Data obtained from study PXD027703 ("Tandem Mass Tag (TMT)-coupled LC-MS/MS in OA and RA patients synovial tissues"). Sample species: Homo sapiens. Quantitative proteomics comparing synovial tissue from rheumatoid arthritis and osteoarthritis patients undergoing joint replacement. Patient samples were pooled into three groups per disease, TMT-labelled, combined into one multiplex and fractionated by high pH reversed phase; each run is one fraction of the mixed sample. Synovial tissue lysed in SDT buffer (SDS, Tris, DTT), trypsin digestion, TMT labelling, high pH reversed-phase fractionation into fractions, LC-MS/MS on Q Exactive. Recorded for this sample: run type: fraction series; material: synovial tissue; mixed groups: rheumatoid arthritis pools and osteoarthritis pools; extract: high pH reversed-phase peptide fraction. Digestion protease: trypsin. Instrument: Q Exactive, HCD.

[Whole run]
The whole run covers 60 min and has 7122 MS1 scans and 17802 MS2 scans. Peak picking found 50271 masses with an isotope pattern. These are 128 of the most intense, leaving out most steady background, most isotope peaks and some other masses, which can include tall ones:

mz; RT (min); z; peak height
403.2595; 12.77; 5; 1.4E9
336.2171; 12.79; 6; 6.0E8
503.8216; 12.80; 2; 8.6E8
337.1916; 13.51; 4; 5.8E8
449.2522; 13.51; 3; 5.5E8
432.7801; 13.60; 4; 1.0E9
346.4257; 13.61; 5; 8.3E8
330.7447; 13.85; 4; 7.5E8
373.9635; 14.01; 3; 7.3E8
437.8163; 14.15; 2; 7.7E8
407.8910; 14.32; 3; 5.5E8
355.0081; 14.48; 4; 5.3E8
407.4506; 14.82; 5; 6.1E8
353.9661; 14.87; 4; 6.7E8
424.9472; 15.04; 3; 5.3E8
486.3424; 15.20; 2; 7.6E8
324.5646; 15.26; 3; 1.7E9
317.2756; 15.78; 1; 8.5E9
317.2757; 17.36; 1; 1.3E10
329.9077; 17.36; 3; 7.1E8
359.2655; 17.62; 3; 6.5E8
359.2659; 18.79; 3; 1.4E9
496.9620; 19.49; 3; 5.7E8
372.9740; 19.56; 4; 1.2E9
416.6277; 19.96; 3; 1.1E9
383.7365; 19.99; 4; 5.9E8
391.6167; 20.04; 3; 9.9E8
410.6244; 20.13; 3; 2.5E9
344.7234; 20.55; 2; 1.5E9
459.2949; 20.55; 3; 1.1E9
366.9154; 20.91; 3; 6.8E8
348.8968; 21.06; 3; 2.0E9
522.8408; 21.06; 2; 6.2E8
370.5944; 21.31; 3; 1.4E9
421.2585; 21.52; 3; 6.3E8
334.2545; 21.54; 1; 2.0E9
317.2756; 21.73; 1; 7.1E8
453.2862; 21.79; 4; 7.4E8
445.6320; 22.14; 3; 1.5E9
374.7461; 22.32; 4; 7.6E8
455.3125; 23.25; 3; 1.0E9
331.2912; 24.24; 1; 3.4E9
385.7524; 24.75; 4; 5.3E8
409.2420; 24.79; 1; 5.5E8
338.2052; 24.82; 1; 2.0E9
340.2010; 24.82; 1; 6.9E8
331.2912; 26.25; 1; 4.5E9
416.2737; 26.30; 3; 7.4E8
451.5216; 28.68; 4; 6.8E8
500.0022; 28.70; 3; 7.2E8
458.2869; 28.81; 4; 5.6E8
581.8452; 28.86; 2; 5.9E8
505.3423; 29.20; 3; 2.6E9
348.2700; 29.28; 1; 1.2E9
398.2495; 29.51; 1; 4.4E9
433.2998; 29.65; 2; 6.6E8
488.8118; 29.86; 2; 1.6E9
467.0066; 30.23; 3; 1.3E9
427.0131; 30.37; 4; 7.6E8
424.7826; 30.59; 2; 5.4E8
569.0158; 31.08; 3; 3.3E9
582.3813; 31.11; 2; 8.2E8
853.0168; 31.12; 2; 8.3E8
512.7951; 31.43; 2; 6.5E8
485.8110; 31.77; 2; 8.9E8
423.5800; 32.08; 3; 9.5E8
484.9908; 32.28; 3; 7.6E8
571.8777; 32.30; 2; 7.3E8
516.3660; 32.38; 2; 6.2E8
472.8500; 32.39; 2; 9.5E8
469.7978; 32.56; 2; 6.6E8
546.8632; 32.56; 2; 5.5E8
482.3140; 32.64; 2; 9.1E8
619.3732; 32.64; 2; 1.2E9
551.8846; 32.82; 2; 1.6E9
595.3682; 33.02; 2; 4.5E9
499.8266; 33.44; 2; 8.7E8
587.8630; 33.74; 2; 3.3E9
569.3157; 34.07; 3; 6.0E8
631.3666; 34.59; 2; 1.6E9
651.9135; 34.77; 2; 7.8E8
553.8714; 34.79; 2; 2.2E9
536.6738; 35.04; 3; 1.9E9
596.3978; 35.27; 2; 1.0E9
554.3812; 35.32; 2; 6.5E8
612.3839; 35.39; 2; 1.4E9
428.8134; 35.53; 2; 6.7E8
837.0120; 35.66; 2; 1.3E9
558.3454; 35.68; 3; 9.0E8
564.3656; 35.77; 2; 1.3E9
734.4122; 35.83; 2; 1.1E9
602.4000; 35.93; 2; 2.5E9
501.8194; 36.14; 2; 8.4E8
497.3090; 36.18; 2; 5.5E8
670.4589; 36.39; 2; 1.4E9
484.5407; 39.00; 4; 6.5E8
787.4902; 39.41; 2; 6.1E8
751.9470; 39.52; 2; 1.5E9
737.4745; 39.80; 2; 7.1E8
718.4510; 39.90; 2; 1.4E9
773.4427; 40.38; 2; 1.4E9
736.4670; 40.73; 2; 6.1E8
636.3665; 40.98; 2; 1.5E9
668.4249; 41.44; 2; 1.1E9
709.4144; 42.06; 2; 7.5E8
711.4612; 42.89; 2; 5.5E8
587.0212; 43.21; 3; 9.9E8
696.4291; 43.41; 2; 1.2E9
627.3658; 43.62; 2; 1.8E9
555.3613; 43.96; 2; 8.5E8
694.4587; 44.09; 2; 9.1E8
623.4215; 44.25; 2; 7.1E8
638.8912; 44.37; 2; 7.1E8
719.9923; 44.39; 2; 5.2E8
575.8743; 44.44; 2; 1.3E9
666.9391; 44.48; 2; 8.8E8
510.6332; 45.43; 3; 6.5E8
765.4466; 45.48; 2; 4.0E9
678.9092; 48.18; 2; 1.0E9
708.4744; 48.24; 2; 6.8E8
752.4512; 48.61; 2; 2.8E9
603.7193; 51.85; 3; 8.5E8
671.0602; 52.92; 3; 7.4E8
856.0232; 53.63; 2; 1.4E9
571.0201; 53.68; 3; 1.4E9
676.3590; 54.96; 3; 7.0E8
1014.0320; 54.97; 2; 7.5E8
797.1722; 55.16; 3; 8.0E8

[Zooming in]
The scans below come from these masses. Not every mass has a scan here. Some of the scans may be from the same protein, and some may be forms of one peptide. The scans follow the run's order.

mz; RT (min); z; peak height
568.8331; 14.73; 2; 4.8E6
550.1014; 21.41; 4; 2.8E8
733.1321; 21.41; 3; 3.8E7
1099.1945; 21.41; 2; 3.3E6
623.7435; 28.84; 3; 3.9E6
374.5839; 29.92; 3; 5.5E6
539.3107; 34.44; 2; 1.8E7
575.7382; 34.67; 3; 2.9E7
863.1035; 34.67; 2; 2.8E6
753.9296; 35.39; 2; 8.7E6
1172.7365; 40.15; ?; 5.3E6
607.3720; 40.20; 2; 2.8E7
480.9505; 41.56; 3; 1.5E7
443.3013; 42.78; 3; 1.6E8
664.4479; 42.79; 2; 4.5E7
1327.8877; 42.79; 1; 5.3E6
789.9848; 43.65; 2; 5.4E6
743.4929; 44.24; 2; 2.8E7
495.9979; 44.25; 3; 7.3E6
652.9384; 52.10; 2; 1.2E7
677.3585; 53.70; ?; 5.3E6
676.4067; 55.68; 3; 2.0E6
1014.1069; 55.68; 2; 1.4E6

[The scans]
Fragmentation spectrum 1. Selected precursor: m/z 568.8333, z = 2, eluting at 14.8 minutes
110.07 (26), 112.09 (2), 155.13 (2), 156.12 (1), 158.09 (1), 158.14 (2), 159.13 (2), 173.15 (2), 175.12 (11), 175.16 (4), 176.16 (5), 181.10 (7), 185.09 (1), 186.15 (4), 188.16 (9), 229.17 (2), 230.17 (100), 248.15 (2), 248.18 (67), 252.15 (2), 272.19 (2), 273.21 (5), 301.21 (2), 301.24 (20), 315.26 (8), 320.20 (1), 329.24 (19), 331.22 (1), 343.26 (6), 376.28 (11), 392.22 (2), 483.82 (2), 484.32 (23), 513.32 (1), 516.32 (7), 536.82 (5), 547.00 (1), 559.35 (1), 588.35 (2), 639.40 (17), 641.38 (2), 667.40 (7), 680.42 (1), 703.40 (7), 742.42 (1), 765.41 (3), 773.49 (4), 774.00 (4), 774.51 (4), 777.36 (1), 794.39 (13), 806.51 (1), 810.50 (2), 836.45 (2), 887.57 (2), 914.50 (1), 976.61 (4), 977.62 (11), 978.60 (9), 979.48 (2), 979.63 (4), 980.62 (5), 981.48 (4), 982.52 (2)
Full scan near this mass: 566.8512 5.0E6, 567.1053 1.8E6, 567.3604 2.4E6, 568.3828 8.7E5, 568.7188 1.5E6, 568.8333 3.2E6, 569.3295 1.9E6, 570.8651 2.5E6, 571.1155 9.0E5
Identified fragments: none
Candidate peptides: no confident match

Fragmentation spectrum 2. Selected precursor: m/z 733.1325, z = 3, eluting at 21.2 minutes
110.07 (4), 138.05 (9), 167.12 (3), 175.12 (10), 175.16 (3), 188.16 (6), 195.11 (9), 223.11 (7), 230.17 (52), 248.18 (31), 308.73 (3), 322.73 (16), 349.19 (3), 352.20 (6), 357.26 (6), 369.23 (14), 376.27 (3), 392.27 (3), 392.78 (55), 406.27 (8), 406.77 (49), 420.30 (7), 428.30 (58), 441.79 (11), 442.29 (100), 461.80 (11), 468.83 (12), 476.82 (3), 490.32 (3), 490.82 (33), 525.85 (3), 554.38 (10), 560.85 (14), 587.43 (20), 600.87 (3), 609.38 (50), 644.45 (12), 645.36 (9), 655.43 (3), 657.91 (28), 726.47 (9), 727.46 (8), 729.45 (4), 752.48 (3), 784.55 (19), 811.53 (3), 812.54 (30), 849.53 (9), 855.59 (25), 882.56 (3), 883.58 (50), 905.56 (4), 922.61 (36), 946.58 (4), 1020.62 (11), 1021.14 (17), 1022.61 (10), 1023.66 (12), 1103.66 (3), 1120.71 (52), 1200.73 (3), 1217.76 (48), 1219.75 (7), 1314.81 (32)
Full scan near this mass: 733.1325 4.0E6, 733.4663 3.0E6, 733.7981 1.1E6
Identified fragments:
- 167.12: internal PP-28
- 175.12: y1
- 195.11: internal PP
- 230.17: tag ion
- 322.73: b2^2
- 352.20: y3-17
- 369.23: y3
- 406.77: b4^2
- 442.29: b5^2
- 461.80: y6^2
- 490.82: b6^2
- 554.38: internal PVK[+229.1629]
- 560.85: y8^2
- 587.43: b1
- 600.87: y9-17^2
- 609.38: y9^2
- 644.45: b2
- 657.91: y10^2
- 727.46: precursor-17^3
- 752.48: internal PTPVK[+229.1629]
- 784.55: a4
- 812.54: b4
- 855.59: a5
- 883.58: b5
- 922.61: y6
- 1023.66: y7
- 1103.66: y8-17
- 1120.71: y8
- 1200.73: y9-17
- 1217.76: y9
- 1314.81: y10
Candidate peptides: {"[+229.1629]-K[+229.1629]GPAAPPPTPVK[+229.1629]PPR": "99%"}
From: Caveolae-associated protein 3 (CAVIN3, Q969G5)

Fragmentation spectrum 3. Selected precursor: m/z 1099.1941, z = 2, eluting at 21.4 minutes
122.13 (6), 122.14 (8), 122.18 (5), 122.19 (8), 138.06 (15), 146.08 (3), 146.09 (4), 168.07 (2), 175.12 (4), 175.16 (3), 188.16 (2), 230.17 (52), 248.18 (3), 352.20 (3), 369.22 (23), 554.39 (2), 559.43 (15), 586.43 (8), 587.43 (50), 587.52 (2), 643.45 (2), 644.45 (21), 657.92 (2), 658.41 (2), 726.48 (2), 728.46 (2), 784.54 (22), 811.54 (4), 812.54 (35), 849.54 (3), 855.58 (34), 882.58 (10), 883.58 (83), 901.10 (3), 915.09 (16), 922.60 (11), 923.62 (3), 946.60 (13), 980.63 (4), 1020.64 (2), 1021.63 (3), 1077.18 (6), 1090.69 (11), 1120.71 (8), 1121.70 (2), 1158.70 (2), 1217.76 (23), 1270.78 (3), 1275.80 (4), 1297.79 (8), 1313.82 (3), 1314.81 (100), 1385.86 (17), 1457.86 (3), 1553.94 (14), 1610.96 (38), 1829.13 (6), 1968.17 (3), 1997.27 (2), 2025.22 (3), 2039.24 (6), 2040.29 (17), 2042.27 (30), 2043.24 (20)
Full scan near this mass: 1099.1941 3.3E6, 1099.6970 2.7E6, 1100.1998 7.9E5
Same neutral mass as scan 2, at another charge and at about the same time. Recurring here: that scan's b4, b5, y1, y3, y6, y8, y9 and y10.
Identified fragments:
- 175.12: y1
- 230.17: tag ion
- 352.20: y3-17
- 369.22: y3
- 554.39: internal PVK[+229.1629]
- 559.43: a1
- 587.43: b1
- 644.45: b2
- 726.48: y4
- 784.54: a4
- 812.54: b4
- 849.54: internal PPTPVK[+229.1629]
- 855.58: a5
- 883.58: b5
- 915.09: b12^2
- 922.60: y6
- 980.63: b6
- 1090.69: precursor-17^2
- 1120.71: y8
- 1217.76: y9
- 1275.80: b9
- 1297.79: y10-17
- 1314.81: y10
- 1385.86: y11
- 1553.94: y13
- 1610.96: y14
Candidate peptides: {"[+229.1629]-K[+229.1629]GPAAPPPTPVK[+229.1629]PPR": "99%"}
From: Caveolae-associated protein 3 (CAVIN3, Q969G5)

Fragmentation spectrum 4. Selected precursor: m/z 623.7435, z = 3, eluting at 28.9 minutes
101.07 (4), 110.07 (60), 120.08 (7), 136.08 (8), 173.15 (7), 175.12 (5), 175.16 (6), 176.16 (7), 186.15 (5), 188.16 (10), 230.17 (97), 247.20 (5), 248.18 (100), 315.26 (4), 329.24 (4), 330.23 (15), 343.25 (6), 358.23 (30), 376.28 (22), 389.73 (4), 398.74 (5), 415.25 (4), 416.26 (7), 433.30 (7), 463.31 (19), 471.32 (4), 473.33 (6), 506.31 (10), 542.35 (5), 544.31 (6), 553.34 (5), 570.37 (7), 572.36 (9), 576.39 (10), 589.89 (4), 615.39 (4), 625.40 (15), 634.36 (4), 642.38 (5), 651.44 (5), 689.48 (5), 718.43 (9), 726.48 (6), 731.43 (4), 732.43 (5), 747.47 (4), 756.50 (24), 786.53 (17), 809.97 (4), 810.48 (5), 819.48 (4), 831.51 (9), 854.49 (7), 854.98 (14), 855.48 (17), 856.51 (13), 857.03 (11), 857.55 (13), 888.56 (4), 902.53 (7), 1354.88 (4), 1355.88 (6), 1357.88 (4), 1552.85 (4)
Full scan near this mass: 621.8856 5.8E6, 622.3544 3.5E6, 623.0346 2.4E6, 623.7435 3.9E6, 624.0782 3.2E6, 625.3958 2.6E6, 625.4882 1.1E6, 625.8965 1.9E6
Identified fragments:
- 101.07: immonium Q
- 230.17: tag ion
- 330.23: a1
- 358.23: b1
- 376.28: y1
- 463.31: y2
- 542.35: b6^2
- 576.39: y3
- 625.40: b4
- 651.44: y8^2
- 689.48: y4
- 747.47: b10^2
- 756.50: y10^2
- 786.53: y5
Candidate peptides: {"[+229.1629]-QPIGTK[+229.1629]PLISK[+229.1629]": "99%"}
From: Four and a half LIM domains protein 5 (FHL5, Q5TD97)

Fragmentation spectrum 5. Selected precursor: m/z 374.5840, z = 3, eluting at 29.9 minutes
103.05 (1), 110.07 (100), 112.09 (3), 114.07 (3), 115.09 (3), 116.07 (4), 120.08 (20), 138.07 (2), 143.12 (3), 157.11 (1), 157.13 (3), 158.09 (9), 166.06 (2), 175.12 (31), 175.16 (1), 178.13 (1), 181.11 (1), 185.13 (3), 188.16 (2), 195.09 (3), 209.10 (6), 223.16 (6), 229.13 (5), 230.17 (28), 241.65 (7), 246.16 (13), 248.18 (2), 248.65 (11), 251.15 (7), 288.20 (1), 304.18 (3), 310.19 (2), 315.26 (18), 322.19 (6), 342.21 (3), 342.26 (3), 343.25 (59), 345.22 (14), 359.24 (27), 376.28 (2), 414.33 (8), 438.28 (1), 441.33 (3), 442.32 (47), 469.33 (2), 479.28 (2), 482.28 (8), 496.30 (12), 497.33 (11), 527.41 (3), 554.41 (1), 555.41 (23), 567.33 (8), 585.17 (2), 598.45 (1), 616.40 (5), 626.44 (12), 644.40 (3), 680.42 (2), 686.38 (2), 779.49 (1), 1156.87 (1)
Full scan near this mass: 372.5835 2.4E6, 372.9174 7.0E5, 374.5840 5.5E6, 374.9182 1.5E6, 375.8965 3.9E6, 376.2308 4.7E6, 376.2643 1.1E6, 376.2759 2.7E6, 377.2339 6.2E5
Identified fragments:
- 110.07: immonium H
- 112.09: immonium R-17
- 157.11: y1-18
- 157.13: internal LA-28
- 158.09: y1-17
- 175.12: y1
- 181.11: internal AH-28
- 185.13: internal LA
- 209.10: internal AH
- 223.16: internal HL-28
- 229.13: y2-17
- 230.17: tag ion
- 246.16: y2
- 248.65: y4^2
- 251.15: internal HL
- 315.26: a1
- 322.19: internal LAH
- 342.21: y3-17
- 343.25: b1
- 359.24: y3
- 414.33: a2
- 442.32: b2
- 479.28: y4-17
- 496.30: y4
- 527.41: a3
- 555.41: b3
- 567.33: y5
- 598.45: a4
- 626.44: b4
- 680.42: y6
- 779.49: y7
Candidate peptides: {"[+229.1629]-LVLAHLAR": "99%"}
From: Hexokinase-3 (HK3, P52790)

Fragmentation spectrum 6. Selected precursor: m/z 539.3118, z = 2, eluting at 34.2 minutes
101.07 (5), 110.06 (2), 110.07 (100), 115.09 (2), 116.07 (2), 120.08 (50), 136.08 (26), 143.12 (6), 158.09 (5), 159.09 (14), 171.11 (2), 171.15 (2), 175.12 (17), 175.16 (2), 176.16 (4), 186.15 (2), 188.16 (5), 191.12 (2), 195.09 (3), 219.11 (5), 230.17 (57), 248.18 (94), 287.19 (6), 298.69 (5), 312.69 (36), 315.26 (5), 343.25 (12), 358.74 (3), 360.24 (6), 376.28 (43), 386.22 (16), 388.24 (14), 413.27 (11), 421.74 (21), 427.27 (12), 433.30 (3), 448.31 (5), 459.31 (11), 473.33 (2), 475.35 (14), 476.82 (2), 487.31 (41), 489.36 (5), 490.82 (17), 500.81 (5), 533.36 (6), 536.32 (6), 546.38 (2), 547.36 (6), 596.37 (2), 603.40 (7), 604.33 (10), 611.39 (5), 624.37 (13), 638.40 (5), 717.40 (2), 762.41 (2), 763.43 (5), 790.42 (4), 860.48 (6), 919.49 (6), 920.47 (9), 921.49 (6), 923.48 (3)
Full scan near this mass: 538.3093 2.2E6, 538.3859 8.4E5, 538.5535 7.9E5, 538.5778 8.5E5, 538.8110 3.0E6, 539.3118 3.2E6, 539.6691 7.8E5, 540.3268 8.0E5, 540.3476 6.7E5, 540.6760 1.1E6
Identified fragments:
- 158.09: y1-17
- 159.09: immonium W
- 175.12: y1
- 230.17: tag ion
- 604.33: b4
- 717.40: y6
- 762.41: a5
- 790.42: b5
Candidate peptides: {"[+229.1629]-MGVSWIR": "40%", "another sequence or form": "60%"}
From: Immunoglobulin heavy variable 2-26 (IGHV2-26, A0A0B4J1V2), if the peptide is right

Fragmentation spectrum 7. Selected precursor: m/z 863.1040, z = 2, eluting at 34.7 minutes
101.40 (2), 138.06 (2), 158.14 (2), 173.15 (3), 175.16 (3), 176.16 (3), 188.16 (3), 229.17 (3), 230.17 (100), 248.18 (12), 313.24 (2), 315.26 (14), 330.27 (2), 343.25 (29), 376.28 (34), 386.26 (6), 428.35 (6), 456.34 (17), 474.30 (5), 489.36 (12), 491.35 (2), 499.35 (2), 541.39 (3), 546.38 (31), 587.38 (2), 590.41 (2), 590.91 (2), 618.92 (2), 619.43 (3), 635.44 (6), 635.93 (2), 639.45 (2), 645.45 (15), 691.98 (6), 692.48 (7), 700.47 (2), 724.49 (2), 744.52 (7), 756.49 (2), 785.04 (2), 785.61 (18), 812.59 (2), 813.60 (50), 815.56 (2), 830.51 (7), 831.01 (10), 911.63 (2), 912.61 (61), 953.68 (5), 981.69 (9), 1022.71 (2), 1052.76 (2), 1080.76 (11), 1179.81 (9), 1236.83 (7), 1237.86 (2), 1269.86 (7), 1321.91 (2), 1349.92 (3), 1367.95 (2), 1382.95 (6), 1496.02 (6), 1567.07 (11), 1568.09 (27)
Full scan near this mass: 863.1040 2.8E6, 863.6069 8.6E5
Identified fragments:
- 230.17: tag ion
- 315.26: a1
- 343.25: b1
- 376.28: y1
- 428.35: a2
- 456.34: b2
- 489.36: y2
- 491.35: b5^2
- 546.38: y3
- 590.41: b7^2
- 590.91: b7^2 isotope
- 618.92: b8^2
- 619.43: b8^2 isotope
- 635.44: y8^2
- 645.45: y4
- 691.98: y9^2
- 692.48: y9^2 isotope
- 744.52: y5
- 785.61: a3
- 813.60: b3
- 815.56: y6
- 912.61: y7
- 981.69: b5
- 1052.76: a6
- 1080.76: b6
- 1179.81: b7
- 1236.83: b8
- 1269.86: y8
- 1349.92: b9
- 1382.95: y9
Candidate peptides: {"[+229.1629]-LLK[+229.1629]PAVVGIK[+229.1629]": "99%"}
From: Voltage-dependent calcium channel subunit alpha-2/delta-1 (CACNA2D1, P54289)

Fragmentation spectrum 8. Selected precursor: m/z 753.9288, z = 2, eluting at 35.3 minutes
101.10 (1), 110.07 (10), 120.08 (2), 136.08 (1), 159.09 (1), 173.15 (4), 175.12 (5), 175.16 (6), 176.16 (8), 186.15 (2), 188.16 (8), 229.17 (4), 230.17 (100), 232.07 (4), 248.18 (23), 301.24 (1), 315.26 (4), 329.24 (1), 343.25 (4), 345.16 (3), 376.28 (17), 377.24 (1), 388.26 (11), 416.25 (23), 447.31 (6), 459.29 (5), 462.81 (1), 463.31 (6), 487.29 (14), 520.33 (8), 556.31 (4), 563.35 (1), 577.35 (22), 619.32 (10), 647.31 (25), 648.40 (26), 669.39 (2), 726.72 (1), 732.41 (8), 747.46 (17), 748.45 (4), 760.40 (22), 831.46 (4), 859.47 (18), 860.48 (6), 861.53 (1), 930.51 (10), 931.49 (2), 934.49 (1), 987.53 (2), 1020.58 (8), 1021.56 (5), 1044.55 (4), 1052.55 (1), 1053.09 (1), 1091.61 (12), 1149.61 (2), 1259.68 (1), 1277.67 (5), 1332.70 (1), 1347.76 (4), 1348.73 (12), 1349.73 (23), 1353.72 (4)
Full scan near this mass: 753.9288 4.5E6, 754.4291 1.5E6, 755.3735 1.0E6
Identified fragments:
- 159.09: immonium W
- 230.17: tag ion
- 232.07: internal AC[+57.0215]
- 345.16: internal AC[+57.0215]L
- 376.28: y1
- 388.26: a1
- 416.25: b1
- 459.29: a2
- 463.31: y2
- 487.29: b2
- 520.33: y3
- 577.35: y4
- 619.32: a3
- 647.31: b3
- 648.40: y5
- 732.41: a4
- 747.46: y6
- 760.40: b4
- 859.47: b5
- 930.51: b6
- 987.53: b7
- 1020.58: y8
- 1044.55: b8
- 1091.61: y9
Candidate peptides: {"[+229.1629]-WAC[+57.0215]LVAGGSK[+229.1629]": "99%"}
From: Adhesion G protein-coupled receptor E5 (ADGRE5, P48960)

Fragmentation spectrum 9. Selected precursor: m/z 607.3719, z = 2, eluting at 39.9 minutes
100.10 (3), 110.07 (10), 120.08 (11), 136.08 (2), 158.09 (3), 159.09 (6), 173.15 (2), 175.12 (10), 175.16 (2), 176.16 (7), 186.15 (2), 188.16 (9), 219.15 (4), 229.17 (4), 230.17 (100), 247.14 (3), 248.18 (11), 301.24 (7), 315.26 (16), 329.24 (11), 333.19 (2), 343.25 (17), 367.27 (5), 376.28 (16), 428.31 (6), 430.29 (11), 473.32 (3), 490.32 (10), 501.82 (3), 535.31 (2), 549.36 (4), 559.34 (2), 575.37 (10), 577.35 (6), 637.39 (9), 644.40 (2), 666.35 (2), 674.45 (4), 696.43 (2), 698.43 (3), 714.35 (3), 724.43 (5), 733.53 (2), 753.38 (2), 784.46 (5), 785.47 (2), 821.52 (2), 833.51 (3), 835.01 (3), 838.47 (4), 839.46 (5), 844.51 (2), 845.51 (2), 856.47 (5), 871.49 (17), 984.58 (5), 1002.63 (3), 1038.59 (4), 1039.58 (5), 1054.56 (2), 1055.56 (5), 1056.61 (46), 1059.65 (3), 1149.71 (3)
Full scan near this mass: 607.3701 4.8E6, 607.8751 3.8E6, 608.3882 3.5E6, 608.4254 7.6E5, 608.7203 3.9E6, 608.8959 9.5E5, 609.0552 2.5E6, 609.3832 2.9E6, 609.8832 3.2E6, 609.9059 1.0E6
Identified fragments:
- 120.08: immonium F
- 230.17: tag ion
- 315.26: a1
- 343.25: b1
- 376.28: y1
- 430.29: b2
- 490.32: y3
- 549.36: a3
- 559.34: b3-18
- 637.39: y4
- 696.43: a4
- 724.43: b4
- 784.46: y5
- 838.47: b6
- 871.49: y6
Candidate peptides: {"[+229.1629]-LSFFGGK[+229.1629]": "65%", "[+229.1629]-SLFFGGK[+229.1629]": "5%", "another sequence or form": "30%"}
These differ by one swap of neighbours.

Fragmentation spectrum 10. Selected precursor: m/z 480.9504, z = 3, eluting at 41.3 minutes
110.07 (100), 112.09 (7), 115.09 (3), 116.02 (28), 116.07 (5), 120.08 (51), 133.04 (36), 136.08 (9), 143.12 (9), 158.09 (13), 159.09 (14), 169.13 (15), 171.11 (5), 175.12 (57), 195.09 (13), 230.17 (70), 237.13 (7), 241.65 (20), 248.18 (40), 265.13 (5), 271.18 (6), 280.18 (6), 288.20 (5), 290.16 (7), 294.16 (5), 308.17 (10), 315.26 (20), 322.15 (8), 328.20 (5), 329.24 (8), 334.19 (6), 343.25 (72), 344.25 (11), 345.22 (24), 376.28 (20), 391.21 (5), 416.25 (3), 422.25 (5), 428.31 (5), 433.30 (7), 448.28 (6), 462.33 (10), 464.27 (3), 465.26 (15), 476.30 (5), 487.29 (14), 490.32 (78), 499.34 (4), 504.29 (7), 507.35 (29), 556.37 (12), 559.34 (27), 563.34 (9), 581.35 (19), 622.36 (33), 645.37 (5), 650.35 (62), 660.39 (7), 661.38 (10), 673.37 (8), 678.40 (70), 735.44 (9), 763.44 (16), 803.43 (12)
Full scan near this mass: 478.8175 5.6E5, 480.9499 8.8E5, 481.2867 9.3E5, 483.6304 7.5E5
Identified fragments:
- 110.07: immonium H
- 112.09: immonium R-17
- 120.08: immonium F
- 133.04: immonium C(cam)
- 143.12: internal GI-28
- 158.09: y1-17
- 171.11: internal GI
- 175.12: y1
- 195.09: internal HG
- 230.17: tag ion
- 237.13: internal VH
- 241.65: y4^2
- 271.18: y2-17
- 288.20: y2
- 294.16: internal VHG
- 308.17: internal HGI
- 315.26: a1
- 328.20: y3-17
- 334.19: internal PVH
- 343.25: b1
- 345.22: y3
- 391.21: internal PVHG
- 462.33: a2
- 464.27: y4-18
- 465.26: y4-17
- 490.32: b2
- 504.29: internal PVHGI
- 581.35: y5
- 622.36: a3
- 650.35: b3
- 661.38: y6-17
- 678.40: y6
- 735.44: a4
- 763.44: b4
Candidate peptides: {"[+229.1629]-LFC[+57.0215]IPVHGIR": "99%"}
From: Inositol monophosphatase 1 (IMPA1, P29218)

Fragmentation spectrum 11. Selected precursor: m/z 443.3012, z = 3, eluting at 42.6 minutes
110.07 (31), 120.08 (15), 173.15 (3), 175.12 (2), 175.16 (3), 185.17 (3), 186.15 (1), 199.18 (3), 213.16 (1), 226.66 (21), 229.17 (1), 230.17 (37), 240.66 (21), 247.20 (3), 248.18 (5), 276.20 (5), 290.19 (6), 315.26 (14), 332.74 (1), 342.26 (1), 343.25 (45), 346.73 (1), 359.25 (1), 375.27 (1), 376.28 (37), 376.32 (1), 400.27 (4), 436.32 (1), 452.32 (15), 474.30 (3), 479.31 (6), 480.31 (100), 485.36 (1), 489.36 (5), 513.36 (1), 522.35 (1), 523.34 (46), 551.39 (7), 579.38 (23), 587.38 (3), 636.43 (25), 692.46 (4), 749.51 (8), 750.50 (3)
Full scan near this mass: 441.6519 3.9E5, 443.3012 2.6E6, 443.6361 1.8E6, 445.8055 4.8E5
Identified fragments:
- 110.07: immonium H
- 120.08: immonium F
- 185.17: internal VL-28
- 213.16: internal VL
- 230.17: tag ion
- 240.66: b2^2
- 290.19: b3^2
- 315.26: a1
- 343.25: b1
- 346.73: b4^2
- 359.25: y1-17
- 376.28: y1
- 452.32: a2
- 480.31: b2
- 523.34: y2
- 551.39: a3
- 579.38: b3
- 636.43: y3
- 692.46: b4
- 749.51: y4
Candidate peptides: {"[+229.1629]-LHVLLFK[+229.1629]": "99%"}
From: Caveolae-associated protein 3 (CAVIN3, Q969G5)

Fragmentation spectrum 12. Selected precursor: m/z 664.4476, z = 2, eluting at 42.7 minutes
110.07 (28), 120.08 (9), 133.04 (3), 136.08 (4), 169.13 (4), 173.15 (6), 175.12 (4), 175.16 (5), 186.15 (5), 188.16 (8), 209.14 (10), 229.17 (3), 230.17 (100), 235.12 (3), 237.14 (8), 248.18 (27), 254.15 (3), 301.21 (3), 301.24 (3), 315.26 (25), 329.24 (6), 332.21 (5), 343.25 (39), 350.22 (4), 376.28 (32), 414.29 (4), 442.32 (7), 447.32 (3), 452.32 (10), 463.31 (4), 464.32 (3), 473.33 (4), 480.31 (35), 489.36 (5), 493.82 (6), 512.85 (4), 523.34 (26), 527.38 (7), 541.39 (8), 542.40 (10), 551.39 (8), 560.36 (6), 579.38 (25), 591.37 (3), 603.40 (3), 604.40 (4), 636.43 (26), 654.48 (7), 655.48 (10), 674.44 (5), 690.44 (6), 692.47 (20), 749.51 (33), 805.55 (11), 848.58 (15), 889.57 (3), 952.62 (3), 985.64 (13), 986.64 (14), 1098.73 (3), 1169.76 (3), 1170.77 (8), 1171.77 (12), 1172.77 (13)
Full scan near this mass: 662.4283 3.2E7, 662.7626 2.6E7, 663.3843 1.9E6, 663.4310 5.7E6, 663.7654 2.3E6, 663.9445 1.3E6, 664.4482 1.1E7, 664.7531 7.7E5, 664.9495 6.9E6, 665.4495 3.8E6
Same neutral mass as scan 11, in a different charge state and at about the same time. Recurring here: scan 11's b1, b2, b3, b4, y1, y2, y3 and y4.
Identified fragments:
- 110.07: immonium H
- 120.08: immonium F
- 209.14: internal HV-28
- 230.17: tag ion
- 237.14: internal HV
- 315.26: a1
- 343.25: b1
- 350.22: internal HVL
- 376.28: y1
- 452.32: a2
- 480.31: b2
- 523.34: y2
- 551.39: a3
- 579.38: b3
- 636.43: y3
- 692.47: b4
- 749.51: y4
- 805.55: b5
- 848.58: y5
- 952.62: b6
- 985.64: y6
Candidate peptides: {"[+229.1629]-LHVLLFK[+229.1629]": "99%"}
From: Caveolae-associated protein 3 (CAVIN3, Q969G5)

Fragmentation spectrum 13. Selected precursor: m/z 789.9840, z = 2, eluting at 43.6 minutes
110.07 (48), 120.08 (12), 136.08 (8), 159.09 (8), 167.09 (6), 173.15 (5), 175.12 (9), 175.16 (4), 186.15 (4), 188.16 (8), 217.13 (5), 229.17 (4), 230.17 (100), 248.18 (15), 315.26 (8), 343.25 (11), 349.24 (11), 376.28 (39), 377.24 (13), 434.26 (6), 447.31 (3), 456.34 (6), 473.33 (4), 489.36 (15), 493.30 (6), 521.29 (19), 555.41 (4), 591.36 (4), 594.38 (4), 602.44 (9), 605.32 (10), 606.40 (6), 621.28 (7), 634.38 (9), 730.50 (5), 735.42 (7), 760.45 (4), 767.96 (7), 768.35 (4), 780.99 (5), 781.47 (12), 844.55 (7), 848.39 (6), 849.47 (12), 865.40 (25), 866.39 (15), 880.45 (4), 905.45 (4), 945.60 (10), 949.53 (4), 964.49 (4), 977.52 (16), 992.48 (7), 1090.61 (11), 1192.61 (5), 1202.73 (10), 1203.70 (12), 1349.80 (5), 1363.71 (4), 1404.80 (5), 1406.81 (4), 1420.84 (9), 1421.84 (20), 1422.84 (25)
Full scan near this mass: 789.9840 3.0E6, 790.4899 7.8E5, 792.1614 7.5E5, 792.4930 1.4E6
Identified fragments:
- 120.08: immonium F
- 230.17: tag ion
- 349.24: a1
- 376.28: y1
- 377.24: b1
- 434.26: b2
- 489.36: y2
- 493.30: a3
- 521.29: b3
- 602.44: y3
- 634.38: b4
- 730.50: y4
- 735.42: b5
- 780.99: precursor-18^2
- 781.47: precursor-17^2
- 844.55: y5
- 849.47: b6
- 945.60: y6
- 949.53: a7
- 977.52: b7
- 1090.61: b8
- 1202.73: y9
- 1203.70: b9
Candidate peptides: {"[+229.1629]-FGSITNQLLK[+229.1629]": "99%"}
From: Nesprin-1 (SYNE1, Q8NF91)

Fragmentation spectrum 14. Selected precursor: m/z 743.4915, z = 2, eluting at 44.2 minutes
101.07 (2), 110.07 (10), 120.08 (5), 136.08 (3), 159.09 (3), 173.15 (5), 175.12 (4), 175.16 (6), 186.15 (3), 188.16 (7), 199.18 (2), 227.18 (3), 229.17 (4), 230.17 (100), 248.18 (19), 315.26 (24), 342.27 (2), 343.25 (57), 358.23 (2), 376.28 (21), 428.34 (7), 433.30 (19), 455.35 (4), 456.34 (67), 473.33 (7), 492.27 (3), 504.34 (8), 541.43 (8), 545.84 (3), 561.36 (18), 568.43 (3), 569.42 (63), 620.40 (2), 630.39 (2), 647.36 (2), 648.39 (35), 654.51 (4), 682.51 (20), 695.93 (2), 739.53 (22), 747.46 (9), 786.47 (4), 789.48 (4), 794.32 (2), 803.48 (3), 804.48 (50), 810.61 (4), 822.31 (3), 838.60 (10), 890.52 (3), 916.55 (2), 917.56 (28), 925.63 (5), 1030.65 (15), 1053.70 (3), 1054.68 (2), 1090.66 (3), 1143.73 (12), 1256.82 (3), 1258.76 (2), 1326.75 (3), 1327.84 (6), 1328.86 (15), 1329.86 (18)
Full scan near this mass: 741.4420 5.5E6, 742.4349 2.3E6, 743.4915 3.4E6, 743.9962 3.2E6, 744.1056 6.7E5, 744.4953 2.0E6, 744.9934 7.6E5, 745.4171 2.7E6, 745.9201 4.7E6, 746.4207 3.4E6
Identified fragments:
- 199.18: internal LL-28
- 227.18: internal LL
- 230.17: tag ion
- 315.26: a1
- 343.25: b1
- 376.28: y1
- 428.34: a2
- 433.30: y2
- 456.34: b2
- 504.34: y3
- 541.43: a3
- 561.36: y4
- 569.42: b3
- 648.39: y5
- 654.51: a4
- 682.51: b4
- 739.53: b5
- 747.46: y6
- 786.47: y7-18
- 804.48: y7
- 810.61: a6
- 838.60: b6
- 917.56: y8
- 925.63: b7
- 1030.65: y9
- 1053.70: b9
- 1143.73: y10
Candidate peptides: {"[+229.1629]-LLLIGVSGAGK[+229.1629]": "99%"}
From: Cytoplasmic dynein 1 heavy chain 1 (DYNC1H1, Q14204)

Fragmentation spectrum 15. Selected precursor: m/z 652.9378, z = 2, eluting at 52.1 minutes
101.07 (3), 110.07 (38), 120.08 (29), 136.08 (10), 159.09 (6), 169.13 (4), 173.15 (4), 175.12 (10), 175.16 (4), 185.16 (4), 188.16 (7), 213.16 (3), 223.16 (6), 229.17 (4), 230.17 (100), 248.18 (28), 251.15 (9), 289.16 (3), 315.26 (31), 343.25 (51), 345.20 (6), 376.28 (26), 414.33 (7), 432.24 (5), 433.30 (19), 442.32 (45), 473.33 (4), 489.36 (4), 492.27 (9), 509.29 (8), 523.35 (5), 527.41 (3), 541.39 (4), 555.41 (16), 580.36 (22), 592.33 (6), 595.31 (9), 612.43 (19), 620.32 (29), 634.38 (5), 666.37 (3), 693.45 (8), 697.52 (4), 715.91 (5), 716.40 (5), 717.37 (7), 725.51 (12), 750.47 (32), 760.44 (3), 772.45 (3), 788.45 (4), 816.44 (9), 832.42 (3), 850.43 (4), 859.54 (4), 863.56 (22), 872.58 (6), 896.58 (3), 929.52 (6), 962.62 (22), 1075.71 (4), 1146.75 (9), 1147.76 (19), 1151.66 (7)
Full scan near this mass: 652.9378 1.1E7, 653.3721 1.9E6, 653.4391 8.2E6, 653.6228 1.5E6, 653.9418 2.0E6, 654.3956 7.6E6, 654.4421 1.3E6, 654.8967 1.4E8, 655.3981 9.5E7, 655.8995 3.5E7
Identified fragments:
- 120.08: immonium F
- 185.16: internal VI-28
- 213.16: internal VI
- 230.17: tag ion
- 315.26: a1
- 343.25: b1
- 376.28: y1
- 414.33: a2
- 433.30: y2
- 442.32: b2
- 527.41: a3
- 555.41: b3
- 580.36: y3
- 612.43: b4
- 693.45: y4
- 697.52: a5
- 725.51: b5
- 750.47: y5
- 863.56: y6
- 872.58: b6
- 962.62: y7
Candidate peptides: {"[+229.1629]-IVIGLFGK[+229.1629]": "99%"}
From: Peptidyl-prolyl cis-trans isomerase C (PPIC, P45877)

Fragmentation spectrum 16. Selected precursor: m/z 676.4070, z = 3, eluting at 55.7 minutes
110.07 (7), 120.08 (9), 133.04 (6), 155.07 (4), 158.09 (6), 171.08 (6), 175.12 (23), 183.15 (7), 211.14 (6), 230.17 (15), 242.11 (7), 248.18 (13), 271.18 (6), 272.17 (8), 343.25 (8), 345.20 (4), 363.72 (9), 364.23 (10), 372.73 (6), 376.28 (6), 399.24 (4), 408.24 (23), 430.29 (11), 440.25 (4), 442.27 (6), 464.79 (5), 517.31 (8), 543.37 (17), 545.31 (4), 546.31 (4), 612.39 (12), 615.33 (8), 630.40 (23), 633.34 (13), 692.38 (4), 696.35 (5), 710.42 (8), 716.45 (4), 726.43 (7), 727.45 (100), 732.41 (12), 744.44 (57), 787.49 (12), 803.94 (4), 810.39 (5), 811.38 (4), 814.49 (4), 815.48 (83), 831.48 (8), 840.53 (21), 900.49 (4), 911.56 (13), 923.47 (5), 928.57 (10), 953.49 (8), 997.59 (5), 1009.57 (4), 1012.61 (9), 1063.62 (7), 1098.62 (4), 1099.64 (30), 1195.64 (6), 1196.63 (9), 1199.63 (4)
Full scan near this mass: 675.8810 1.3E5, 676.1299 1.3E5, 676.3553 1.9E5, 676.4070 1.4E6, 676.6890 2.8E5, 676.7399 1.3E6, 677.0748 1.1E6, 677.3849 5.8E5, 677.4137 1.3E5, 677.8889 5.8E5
Identified fragments:
- 158.09: y1-17
- 175.12: y1
- 183.15: internal LP-28
- 211.14: internal LP
- 230.17: tag ion
- 271.18: y2-17
- 343.25: b1
- 364.23: y6^2
- 399.24: y3-17
- 430.29: b2
- 440.25: internal PLTQ
- 517.31: y4
- 543.37: b3
- 612.39: b4-18
- 630.40: b4
- 710.42: y6-17
- 716.45: a5
- 726.43: b5-18
- 727.45: y6
- 744.44: b5
- 787.49: a6
- 815.48: b6
- 840.53: y7
- 911.56: y8
- 928.57: b7
- 997.59: b8-18
- 1012.61: y9
- 1099.64: y10
Candidate peptides: {"[+229.1629]-LSLSNAISTALPLTQLR": "99%"}
From: Cytoplasmic dynein 1 heavy chain 1 (DYNC1H1, Q14204)

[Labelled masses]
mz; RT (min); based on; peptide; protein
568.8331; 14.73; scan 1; unknown; -
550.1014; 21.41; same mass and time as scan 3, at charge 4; [+229.1629]-K[+229.1629]GPAAPPPTPVK[+229.1629]PPR; CAVIN3
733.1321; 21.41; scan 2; [+229.1629]-K[+229.1629]GPAAPPPTPVK[+229.1629]PPR; CAVIN3
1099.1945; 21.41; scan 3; [+229.1629]-K[+229.1629]GPAAPPPTPVK[+229.1629]PPR; CAVIN3
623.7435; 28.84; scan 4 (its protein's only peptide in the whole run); [+229.1629]-QPIGTK[+229.1629]PLISK[+229.1629]; FHL5 (rests on one peptide)
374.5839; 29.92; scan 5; [+229.1629]-LVLAHLAR; HK3
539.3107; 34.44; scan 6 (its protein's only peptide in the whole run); [+229.1629]-MGVSWIR (only a guess); IGHV2-26, if the peptide is right (rests on one peptide)
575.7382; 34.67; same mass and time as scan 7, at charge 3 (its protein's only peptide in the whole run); [+229.1629]-LLK[+229.1629]PAVVGIK[+229.1629]; CACNA2D1 (rests on one peptide)
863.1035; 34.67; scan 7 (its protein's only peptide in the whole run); [+229.1629]-LLK[+229.1629]PAVVGIK[+229.1629]; CACNA2D1 (rests on one peptide)
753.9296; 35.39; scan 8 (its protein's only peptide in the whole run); [+229.1629]-WAC[+57.0215]LVAGGSK[+229.1629]; ADGRE5 (rests on one peptide)
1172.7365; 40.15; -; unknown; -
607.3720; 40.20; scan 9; [+229.1629]-LSFFGGK[+229.1629] (uncertain); -
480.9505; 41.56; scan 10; [+229.1629]-LFC[+57.0215]IPVHGIR; IMPA1
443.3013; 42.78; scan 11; [+229.1629]-LHVLLFK[+229.1629]; CAVIN3
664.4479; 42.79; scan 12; [+229.1629]-LHVLLFK[+229.1629]; CAVIN3
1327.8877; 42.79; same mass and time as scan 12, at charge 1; [+229.1629]-LHVLLFK[+229.1629]; CAVIN3
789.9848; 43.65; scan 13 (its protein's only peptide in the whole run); [+229.1629]-FGSITNQLLK[+229.1629]; SYNE1 (rests on one peptide)
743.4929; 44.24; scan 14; [+229.1629]-LLLIGVSGAGK[+229.1629]; DYNC1H1
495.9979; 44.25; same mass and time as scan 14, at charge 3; [+229.1629]-LLLIGVSGAGK[+229.1629]; DYNC1H1
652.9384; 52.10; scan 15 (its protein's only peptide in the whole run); [+229.1629]-IVIGLFGK[+229.1629]; PPIC (rests on one peptide)
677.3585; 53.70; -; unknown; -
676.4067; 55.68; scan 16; [+229.1629]-LSLSNAISTALPLTQLR; DYNC1H1
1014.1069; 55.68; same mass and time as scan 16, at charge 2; [+229.1629]-LSLSNAISTALPLTQLR; DYNC1H1

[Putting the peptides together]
- Scans 2, 3, 11 and 12: 2 peptides of Caveolae-associated protein 3 (CAVIN3, Q969G5). These scans cover residues 122-128 and 197-211 of its 261 residues.
- Scans 14 and 16: 2 peptides of Cytoplasmic dynein 1 heavy chain 1 (DYNC1H1, Q14204). These scans cover residues 2933-2943 and 4575-4591 of its 4646 residues.